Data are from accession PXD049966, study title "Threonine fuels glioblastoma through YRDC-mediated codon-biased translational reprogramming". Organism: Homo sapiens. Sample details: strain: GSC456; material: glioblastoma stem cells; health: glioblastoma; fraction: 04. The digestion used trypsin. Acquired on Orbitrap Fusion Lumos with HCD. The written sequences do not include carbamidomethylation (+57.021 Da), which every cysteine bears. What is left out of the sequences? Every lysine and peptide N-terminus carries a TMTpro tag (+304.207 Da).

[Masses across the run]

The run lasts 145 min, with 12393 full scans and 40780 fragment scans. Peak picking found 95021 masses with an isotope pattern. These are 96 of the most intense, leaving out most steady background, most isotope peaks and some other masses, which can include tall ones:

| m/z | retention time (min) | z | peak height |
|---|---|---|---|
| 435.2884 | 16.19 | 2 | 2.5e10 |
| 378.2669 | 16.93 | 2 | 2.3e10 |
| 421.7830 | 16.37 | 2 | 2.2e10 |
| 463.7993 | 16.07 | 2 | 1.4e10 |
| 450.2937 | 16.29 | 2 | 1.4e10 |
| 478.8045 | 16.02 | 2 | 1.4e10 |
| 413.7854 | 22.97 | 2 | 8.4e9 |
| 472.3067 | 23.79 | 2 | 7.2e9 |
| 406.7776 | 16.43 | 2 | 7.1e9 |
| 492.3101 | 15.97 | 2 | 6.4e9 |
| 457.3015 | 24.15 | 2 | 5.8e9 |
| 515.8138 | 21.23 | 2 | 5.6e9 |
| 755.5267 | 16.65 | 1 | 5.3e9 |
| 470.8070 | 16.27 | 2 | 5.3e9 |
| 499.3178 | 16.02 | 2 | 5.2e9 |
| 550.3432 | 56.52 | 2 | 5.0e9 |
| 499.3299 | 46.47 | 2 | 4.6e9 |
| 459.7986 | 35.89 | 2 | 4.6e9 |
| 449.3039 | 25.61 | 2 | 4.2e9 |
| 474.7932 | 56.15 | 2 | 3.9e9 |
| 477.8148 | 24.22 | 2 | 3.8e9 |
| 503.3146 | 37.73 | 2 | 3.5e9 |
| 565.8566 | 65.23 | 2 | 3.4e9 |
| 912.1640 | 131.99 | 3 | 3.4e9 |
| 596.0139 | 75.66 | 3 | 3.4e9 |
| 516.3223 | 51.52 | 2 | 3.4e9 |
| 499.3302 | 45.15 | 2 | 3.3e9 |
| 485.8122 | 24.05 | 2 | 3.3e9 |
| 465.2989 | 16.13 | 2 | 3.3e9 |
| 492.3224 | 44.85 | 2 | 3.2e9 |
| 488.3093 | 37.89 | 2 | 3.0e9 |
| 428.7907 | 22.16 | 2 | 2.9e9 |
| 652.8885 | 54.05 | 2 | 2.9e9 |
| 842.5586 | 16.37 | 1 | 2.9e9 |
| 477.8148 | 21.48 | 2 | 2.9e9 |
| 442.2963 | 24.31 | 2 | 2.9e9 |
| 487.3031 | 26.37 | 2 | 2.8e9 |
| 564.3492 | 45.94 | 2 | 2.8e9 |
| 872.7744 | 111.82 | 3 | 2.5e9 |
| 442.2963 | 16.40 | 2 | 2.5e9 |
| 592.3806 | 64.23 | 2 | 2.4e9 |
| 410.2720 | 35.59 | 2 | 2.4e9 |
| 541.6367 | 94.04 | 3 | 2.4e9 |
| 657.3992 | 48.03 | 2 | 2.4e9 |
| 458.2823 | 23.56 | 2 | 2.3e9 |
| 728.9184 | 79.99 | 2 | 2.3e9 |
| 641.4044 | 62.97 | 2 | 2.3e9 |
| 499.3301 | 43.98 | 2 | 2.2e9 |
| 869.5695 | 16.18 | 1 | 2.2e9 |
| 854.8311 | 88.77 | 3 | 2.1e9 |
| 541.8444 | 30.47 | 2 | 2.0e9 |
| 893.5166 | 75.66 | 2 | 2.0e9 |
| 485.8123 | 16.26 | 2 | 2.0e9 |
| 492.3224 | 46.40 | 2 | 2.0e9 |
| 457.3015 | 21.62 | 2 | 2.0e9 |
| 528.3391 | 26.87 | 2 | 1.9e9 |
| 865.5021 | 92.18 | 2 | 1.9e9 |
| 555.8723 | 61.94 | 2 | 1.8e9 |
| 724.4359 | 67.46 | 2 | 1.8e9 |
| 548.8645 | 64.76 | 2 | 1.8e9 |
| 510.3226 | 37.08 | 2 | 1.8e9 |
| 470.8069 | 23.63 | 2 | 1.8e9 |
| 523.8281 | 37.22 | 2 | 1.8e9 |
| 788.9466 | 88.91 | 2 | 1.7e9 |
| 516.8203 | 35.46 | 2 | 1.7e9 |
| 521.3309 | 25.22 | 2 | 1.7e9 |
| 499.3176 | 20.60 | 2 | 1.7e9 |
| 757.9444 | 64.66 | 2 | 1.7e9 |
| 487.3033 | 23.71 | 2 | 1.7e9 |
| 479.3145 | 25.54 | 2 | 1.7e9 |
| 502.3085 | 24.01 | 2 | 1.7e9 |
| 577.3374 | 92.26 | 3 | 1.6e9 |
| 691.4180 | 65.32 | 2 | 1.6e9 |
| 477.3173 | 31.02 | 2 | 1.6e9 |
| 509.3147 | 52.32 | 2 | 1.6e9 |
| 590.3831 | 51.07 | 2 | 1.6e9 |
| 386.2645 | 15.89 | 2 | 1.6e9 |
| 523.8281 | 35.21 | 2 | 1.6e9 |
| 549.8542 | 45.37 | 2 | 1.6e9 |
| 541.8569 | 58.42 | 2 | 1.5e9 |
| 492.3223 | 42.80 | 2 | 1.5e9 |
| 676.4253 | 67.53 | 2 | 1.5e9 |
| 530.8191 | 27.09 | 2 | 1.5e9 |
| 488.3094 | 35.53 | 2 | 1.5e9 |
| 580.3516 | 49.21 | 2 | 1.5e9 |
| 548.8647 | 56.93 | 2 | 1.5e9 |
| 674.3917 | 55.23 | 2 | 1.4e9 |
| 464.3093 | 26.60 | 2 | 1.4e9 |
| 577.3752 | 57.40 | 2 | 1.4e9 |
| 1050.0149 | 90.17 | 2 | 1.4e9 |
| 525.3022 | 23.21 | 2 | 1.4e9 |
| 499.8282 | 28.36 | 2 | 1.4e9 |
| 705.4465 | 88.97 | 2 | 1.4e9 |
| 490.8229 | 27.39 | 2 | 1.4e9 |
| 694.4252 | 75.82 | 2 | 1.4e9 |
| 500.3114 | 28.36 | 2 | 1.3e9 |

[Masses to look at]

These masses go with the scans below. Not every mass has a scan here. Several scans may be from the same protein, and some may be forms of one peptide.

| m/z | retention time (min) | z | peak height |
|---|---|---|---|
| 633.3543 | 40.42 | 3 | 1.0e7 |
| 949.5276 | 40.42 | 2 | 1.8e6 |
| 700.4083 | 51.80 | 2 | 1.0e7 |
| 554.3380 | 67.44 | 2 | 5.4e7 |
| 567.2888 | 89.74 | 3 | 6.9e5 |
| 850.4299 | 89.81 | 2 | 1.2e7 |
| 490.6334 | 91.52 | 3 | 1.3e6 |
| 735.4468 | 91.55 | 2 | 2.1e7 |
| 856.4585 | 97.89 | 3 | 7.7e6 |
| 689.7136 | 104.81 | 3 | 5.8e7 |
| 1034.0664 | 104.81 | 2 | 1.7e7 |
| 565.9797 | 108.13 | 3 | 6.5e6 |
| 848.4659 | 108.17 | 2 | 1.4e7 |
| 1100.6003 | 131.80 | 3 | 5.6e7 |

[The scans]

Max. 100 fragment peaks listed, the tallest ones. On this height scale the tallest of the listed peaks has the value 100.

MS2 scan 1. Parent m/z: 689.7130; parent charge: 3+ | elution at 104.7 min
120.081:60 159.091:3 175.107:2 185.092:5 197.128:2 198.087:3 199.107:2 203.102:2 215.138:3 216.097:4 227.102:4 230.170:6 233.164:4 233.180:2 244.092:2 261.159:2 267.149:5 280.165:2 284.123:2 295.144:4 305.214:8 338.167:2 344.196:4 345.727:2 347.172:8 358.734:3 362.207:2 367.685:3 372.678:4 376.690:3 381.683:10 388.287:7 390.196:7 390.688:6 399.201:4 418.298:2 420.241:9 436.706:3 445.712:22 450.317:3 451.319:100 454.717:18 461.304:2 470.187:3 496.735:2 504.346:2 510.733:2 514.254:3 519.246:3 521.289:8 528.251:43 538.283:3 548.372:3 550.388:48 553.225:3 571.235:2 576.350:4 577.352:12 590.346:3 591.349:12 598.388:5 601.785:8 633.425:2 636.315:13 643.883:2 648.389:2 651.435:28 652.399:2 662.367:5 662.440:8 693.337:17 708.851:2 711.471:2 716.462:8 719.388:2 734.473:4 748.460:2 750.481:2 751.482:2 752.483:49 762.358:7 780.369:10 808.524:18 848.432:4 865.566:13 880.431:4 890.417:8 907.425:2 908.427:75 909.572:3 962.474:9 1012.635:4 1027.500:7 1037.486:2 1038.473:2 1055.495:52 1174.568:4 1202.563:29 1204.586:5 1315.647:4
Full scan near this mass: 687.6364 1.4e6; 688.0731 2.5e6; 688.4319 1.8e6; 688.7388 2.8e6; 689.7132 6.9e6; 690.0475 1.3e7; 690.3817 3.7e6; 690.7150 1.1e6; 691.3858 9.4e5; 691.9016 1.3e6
Best match: DTN[Deamidated]GSQFFITTVK
Match probability: 99%
Marked peaks:
| m/z | ion |
|---|---|
| 451.319 | y1 |
| 908.427 | b6 |
| 120.081 | immonium F |
| 1055.495 | b7 |
| 752.483 | y4 |
| 550.388 | y2 |
| 1202.563 | b8 |
| 651.435 | y3 |
| 693.337 | b4 |
| 636.315 | b3 |
| 865.566 | y5 |
| 780.369 | b5 |
| 420.241 | b1 |
| 305.214 | tag ion |
| 890.417 | b6-H2O |
| 521.289 | b2 |
| 762.358 | b5-H2O |
| 1027.500 | a7 |
| 267.149 | FF-CO internal |
| 185.092 | TT-H2O internal |
| 216.097 | SQ internal |
| 1174.568 | a8 |
| 233.164 | FI-CO internal |
| 1012.635 | y6 |
| 295.144 | FF internal |
| 1315.647 | b9 |
| 344.196 | FIT-H2O internal |
| 880.431 | a6 |
| 734.473 | y4-H2O |
| 215.138 | IT internal |
| 198.087 | SQ-H2O internal |
| 633.425 | y3-H2O |
| 261.159 | FI internal |
| 362.207 | FIT internal |
| 1037.486 | b7-H2O |
| 1038.473 | b7-NH3 |
| 197.128 | IT-H2O internal |
| 203.102 | TT internal |
| 175.107 | TT-CO internal |

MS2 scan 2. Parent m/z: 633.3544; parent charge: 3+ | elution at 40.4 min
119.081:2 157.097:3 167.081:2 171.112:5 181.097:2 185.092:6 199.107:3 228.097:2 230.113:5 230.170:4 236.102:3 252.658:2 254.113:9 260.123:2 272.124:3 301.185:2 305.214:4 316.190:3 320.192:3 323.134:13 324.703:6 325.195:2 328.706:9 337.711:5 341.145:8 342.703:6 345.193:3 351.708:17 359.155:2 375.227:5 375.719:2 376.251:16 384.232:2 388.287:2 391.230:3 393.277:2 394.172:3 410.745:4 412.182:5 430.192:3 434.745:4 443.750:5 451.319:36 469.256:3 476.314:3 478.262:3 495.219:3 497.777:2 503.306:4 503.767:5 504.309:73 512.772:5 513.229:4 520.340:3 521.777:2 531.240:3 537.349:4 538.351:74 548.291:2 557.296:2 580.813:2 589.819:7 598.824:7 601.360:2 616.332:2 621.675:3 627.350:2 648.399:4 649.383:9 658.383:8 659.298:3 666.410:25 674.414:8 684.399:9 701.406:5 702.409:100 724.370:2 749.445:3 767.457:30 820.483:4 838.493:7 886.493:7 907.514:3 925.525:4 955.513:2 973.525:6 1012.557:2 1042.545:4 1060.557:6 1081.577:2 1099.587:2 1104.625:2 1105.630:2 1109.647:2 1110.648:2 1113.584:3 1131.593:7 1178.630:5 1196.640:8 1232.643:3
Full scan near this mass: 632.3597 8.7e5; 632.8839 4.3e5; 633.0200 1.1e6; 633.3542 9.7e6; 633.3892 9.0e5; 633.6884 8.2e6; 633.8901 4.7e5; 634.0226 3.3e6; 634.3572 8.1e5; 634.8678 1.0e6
Best match: AQPTPSSSATQSK
Match probability: 99%
Marked peaks:
| m/z | ion |
|---|---|
| 702.409 | b4 |
| 538.351 | y2 |
| 504.309 | b2 |
| 451.319 | y1 |
| 767.457 | y4 |
| 666.410 | y3 |
| 376.251 | b1 |
| 649.383 | y3-NH3 |
| 684.399 | b4-H2O |
| 254.113 | PSS-H2O internal |
| 674.414 | a4 |
| 1196.640 | y9 |
| 886.493 | b6 |
| 838.493 | y5 |
| 589.819 | y9-H2O²⁺ |
| 598.824 | y9²⁺ |
| 1131.593 | b9 |
| 324.703 | y3-H2O²⁺ |
| 1060.557 | b8 |
| 185.092 | PS internal |
| 973.525 | b7 |
| 230.113 | TQ internal |
| 171.112 | PT-CO internal |
| 1178.630 | y9-H2O |
| 375.227 | y4-H2O²⁺ |
| 305.214 | tag ion |
| 925.525 | y6 |
| 820.483 | y5-H2O |
| 648.399 | y3-H2O |
| 1042.545 | b8-H2O |
| 410.745 | y5-H2O²⁺ |
| 199.107 | PT internal |
| 907.514 | y6-H2O |
| 531.240 | PSSSAT internal |
| 749.445 | y4-H2O |
| 1232.643 | b10 |
| 430.192 | PSSSA internal |
| 520.340 | y2-H2O |
| 476.314 | a2 |
| 272.124 | PSS internal |
| 1113.584 | b9-H2O |
| 157.097 | PS-CO internal |
| 601.360 | b3 |
| 1012.557 | y7 |
| 384.232 | y4²⁺ |
| 955.513 | b7-H2O |
| 167.081 | PS-H2O internal |
| 627.350 | precursor-H2O³⁺ |
| 359.155 | PSSS internal |
| 181.097 | PT-H2O internal |
| 1081.577 | y8-H2O |
| 1099.587 | y8 |
| 260.123 | SAT internal |
| 325.195 | y3-NH3²⁺ |
| 497.777 | y7-H2O²⁺ |
| 375.719 | y4-NH3²⁺ |

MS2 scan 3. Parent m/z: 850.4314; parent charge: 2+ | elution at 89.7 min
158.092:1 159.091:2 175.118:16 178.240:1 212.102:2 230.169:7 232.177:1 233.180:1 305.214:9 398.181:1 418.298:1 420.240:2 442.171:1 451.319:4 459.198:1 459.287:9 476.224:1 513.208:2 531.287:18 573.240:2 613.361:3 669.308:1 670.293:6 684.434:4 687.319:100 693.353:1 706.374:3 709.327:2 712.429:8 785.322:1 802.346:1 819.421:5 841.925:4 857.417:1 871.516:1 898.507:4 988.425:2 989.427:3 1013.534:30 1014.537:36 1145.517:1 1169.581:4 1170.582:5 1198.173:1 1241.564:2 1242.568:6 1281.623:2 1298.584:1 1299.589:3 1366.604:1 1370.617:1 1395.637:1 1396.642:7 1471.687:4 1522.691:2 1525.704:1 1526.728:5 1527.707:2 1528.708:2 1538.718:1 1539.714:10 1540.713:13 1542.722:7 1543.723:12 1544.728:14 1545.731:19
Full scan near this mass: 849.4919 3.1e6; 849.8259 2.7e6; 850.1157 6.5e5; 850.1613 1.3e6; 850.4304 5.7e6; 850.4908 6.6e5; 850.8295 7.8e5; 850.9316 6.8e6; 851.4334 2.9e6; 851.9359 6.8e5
Best match: PGPGVWDPNWDR
Match probability: 99%
Marked peaks:
| m/z | ion |
|---|---|
| 687.319 | y5 |
| 1014.537 | b7 iso1 |
| 1013.534 | b7 |
| 175.118 | y1 |
| 459.287 | b2 |
| 305.214 | tag ion |
| 712.429 | b5 |
| 670.293 | y5-NH3 |
| 684.434 | a5 |
| 898.507 | b6 |
| 613.361 | b4 |
| 513.208 | WDPN internal |
| 212.102 | PN internal |
| 159.091 | immonium W |
| 1241.564 | y10 |
| 988.425 | y7 |
| 573.240 | y4-NH3 |
| 785.322 | y6-NH3 |
| 802.346 | y6 |
| 158.092 | y1-NH3 |
| 398.181 | PNW internal |
| 669.308 | y5-H2O |
| 476.224 | y3 |
| 459.198 | y3-NH3 |
| 1298.584 | y11 |

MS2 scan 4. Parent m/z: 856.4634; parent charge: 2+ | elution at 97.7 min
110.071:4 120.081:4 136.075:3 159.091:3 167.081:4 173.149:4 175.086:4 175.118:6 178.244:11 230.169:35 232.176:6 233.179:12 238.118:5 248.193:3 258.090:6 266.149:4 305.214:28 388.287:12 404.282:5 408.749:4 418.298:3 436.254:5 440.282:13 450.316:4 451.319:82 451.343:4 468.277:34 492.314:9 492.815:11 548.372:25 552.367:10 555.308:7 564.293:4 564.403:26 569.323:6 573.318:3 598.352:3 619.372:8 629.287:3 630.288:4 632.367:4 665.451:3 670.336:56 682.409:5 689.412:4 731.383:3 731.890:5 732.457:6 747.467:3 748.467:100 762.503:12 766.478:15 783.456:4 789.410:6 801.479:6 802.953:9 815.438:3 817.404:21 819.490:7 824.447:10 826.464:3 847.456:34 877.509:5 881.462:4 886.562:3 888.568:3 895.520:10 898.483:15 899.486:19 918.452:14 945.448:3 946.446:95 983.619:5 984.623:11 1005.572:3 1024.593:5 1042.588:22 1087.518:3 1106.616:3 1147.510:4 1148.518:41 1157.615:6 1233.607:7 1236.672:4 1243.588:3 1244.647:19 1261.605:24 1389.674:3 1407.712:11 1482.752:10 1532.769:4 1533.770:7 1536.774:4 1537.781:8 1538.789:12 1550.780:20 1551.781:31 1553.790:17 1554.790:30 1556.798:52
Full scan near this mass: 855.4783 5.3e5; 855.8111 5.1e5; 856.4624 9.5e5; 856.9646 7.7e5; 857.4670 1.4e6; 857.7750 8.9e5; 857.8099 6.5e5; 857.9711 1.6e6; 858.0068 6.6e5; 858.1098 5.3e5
Best match: YSDFEW[Oxidation]LK
Match probability: 90%
Marked peaks:
| m/z | ion |
|---|---|
| 748.467 | y3-H2O |
| 946.446 | b5 |
| 451.319 | y1 |
| 670.336 | b3 |
| 1148.518 | b6 |
| 847.456 | precursor-H2O²⁺ |
| 468.277 | b1 |
| 305.214 | tag ion |
| 564.403 | y2 |
| 1261.605 | b7 |
| 1042.588 | y5 |
| 817.404 | b4 |
| 1244.647 | y7 |
| 766.478 | y3 |
| 918.452 | a5 |
| 440.282 | a1 |
| 895.520 | y4 |
| 1233.607 | a7 |
| 555.308 | b2 |
| 789.410 | a4 |
| 1157.615 | y6 |
| 877.509 | y4-H2O |
| 120.081 | immonium F |
| 1243.588 | b7-H2O |
| 136.075 | immonium Y |
| 159.091 | immonium W |

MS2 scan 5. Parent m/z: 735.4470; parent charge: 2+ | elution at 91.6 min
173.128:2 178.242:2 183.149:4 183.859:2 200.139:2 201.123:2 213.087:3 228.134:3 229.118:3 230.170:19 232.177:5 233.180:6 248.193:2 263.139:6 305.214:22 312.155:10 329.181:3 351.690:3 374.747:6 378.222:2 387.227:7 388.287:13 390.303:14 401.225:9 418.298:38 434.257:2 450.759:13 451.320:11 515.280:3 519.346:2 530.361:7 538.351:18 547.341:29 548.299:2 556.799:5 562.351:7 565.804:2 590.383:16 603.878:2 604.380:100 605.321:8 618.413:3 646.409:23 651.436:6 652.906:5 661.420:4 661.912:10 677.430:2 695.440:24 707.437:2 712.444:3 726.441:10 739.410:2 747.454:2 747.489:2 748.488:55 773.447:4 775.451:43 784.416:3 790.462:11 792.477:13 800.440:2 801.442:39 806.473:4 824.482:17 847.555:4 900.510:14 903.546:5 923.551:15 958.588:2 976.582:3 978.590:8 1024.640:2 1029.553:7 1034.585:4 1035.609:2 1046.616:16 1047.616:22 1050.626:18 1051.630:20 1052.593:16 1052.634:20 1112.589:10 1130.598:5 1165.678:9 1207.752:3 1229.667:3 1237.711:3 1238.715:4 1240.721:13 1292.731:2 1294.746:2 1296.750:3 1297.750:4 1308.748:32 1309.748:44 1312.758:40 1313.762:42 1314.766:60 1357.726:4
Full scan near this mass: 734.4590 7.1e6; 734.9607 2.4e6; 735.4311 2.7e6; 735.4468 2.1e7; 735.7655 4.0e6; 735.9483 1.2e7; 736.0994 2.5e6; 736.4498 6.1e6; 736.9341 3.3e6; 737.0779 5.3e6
Best match: IEVEKPF
Match probability: 99%
Marked peaks:
| m/z | ion |
|---|---|
| 604.380 | b5²⁺ |
| 775.451 | b4 |
| 418.298 | b1 |
| 547.341 | b2 |
| 695.440 | y3 |
| 646.409 | b3 |
| 305.214 | tag ion |
| 824.482 | y4 |
| 1052.593 | y6 |
| 923.551 | y5 |
| 390.303 | a1 |
| 790.462 | EVEK internal |
| 726.441 | precursor-H2O²⁺ |
| 263.139 | y2 |
| 652.906 | b6²⁺ |
| 1034.585 | y6-H2O |
| 661.420 | VEK internal |
| 806.473 | y4-H2O |
| 618.413 | a3 |
| 1207.752 | b5 |
| 519.346 | a2 |
| 747.454 | a4 |
| 677.430 | y3-H2O |

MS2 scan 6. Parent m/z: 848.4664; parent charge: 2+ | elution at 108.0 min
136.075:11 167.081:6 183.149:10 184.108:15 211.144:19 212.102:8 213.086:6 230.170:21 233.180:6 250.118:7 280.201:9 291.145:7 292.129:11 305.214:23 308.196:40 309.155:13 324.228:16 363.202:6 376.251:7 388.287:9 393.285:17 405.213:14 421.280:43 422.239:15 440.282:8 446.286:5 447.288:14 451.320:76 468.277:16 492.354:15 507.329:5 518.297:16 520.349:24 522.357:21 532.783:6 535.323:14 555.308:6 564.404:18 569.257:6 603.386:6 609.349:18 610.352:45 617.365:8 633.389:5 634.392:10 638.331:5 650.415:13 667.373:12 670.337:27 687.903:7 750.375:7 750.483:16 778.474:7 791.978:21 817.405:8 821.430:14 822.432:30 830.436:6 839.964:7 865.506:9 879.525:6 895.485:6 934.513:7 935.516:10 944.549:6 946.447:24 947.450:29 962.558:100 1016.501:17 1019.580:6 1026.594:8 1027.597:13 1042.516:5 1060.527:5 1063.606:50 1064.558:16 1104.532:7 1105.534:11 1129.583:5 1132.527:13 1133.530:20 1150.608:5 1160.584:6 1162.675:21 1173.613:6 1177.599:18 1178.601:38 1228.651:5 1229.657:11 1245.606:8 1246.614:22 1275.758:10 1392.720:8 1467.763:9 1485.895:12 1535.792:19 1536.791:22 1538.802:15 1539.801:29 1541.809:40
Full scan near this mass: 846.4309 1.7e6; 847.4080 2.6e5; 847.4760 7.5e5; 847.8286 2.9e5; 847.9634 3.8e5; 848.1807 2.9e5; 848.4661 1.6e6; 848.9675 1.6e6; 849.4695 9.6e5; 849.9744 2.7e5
Relative to scan 4, this peptide measures about 15.99 Da lighter. The peaks in common include that scan's b1, b2, b3, b4, b5, y1 and y2. Moved by the same mass: scan 4's b6 to 1132.527, b7 to 1245.606, y3 to 750.483, y4 to 879.525, y5 to 1026.594.
Best match: YSDFEWLK
Match probability: 99%
Marked peaks:
| m/z | ion |
|---|---|
| 451.320 | y1 |
| 670.337 | b3 |
| 946.447 | b5 |
| 305.214 | tag ion |
| 564.404 | y2 |
| 750.483 | y3 |
| 468.277 | b1 |
| 1132.527 | b6 |
| 136.075 | immonium Y |
| 817.405 | b4 |
| 1245.606 | b7 |
| 440.282 | a1 |
| 1026.594 | y5 |
| 1104.532 | a6 |
| 879.525 | y4 |
| 555.308 | b2 |
| 1228.651 | y7 |

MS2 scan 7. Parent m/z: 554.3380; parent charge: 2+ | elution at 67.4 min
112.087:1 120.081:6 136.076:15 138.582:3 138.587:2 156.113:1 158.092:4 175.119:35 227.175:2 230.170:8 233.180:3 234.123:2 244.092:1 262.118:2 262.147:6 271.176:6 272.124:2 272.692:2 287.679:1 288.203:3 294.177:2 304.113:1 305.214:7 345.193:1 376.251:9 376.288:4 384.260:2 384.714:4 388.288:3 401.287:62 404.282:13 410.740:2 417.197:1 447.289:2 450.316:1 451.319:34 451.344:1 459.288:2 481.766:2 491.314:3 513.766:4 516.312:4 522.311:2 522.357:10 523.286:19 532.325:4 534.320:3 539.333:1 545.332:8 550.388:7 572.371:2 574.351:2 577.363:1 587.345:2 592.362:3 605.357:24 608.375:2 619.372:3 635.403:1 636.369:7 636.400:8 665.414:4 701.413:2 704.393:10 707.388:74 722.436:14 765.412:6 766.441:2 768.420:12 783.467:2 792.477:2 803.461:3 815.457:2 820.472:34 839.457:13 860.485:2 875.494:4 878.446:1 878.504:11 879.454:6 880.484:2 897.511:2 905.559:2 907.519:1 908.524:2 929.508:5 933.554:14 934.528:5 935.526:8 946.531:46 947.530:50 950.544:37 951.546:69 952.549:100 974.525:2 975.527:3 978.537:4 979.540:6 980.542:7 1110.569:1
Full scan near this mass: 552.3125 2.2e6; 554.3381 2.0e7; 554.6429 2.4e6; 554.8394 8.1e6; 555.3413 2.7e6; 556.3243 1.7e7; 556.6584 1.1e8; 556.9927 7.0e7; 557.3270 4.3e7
Best match: VSTDLLR
Match probability: 99%
Marked peaks:
| m/z | ion |
|---|---|
| 707.388 | b4 |
| 401.287 | y3 |
| 175.119 | y1 |
| 820.472 | b5 |
| 933.554 | b6 |
| 404.282 | b1 |
| 704.393 | y6 |
| 545.332 | precursor-H2O²⁺ |
| 305.214 | tag ion |
| 271.176 | y2-NH3 |
| 376.288 | a1 |
| 516.312 | y4 |
| 158.092 | y1-NH3 |
| 592.362 | b3 |
| 288.203 | y2 |
| 491.314 | b2 |
| 384.260 | y3-NH3 |
| 792.477 | a5 |
| 574.351 | b3-H2O |
| 905.559 | a6 |
| 417.197 | STDL internal |
| 112.087 | immonium R-NH3 |
| 304.113 | STD internal |

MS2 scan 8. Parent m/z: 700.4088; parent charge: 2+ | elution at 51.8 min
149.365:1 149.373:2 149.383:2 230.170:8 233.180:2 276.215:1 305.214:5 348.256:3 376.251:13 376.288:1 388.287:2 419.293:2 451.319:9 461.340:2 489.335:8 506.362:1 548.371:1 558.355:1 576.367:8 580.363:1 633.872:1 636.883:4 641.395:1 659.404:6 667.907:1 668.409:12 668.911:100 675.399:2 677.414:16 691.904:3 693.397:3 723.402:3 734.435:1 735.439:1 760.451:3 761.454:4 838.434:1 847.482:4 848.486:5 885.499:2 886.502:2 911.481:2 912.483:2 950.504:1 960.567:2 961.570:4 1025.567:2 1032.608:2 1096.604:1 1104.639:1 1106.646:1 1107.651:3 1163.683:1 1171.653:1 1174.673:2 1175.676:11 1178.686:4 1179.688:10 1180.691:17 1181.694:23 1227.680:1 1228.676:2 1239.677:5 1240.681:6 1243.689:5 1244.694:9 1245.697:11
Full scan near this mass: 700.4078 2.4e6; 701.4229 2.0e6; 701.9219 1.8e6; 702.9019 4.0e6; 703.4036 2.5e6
Best match: ALSM[Oxidation]PEK
Match probability: 99%
Marked peaks:
| m/z | ion |
|---|---|
| 677.414 | y3 |
| 376.251 | b1 |
| 668.409 | precursor-CH4SO²⁺ |
| 451.319 | y1 |
| 489.335 | b2 |
| 576.367 | b3 |
| 659.404 | y3-H2O |
| 305.214 | tag ion |
| 847.482 | y5-CH4SO |
| 348.256 | a1 |
| 723.402 | b4 |
| 760.451 | y4-CH4SO |
| 960.567 | y6-CH4SO |
| 461.340 | a2 |
| 912.483 | y5 iso1 |
| 911.481 | y5 |
| 885.499 | b6-CH4SO |
| 548.371 | a3 |
| 580.363 | y2 |
| 558.355 | b3-H2O |

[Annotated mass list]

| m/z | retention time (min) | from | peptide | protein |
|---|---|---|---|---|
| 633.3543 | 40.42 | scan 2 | AQPTPSSSATQSK | WDR5 |
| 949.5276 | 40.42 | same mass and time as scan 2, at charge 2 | AQPTPSSSATQSK | WDR5 |
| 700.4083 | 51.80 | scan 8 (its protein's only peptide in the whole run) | ALSM[Oxidation]PEK | FBXO7 (rests on one peptide) |
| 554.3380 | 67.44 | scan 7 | VSTDLLR | PGAM5 |
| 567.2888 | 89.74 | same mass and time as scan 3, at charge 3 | PGPGVWDPNWDR | PGAM5 |
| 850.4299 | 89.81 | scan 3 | PGPGVWDPNWDR | PGAM5 |
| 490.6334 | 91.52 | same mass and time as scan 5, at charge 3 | IEVEKPF | PPIB |
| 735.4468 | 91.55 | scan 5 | IEVEKPF | PPIB |
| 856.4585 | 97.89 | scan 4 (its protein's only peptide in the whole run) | YSDFEW[Oxidation]LK | SNX12 (rests on one peptide) |
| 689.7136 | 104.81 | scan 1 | DTN[Deamidated]GSQFFITTVK | PPIB |
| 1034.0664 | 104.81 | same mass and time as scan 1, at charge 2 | DTN[Deamidated]GSQFFITTVK | PPIB |
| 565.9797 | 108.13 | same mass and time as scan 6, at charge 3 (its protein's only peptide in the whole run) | YSDFEWLK | SNX12 (rests on one peptide) |
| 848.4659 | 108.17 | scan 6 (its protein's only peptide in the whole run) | YSDFEWLK | SNX12 (rests on one peptide) |
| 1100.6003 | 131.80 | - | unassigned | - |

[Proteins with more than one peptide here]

- Scans 1 and 5: 2 peptides of Peptidyl-prolyl cis-trans isomerase B (PPIB, P23284). These scans cover residues 146-158 and 205-211 of its 216 residues.
- Scans 3 and 7: 2 peptides of Serine/threonine-protein phosphatase PGAM5, mitochondrial (PGAM5, Q96HS1). These scans cover residues 53-64 and 170-176 of its 289 residues.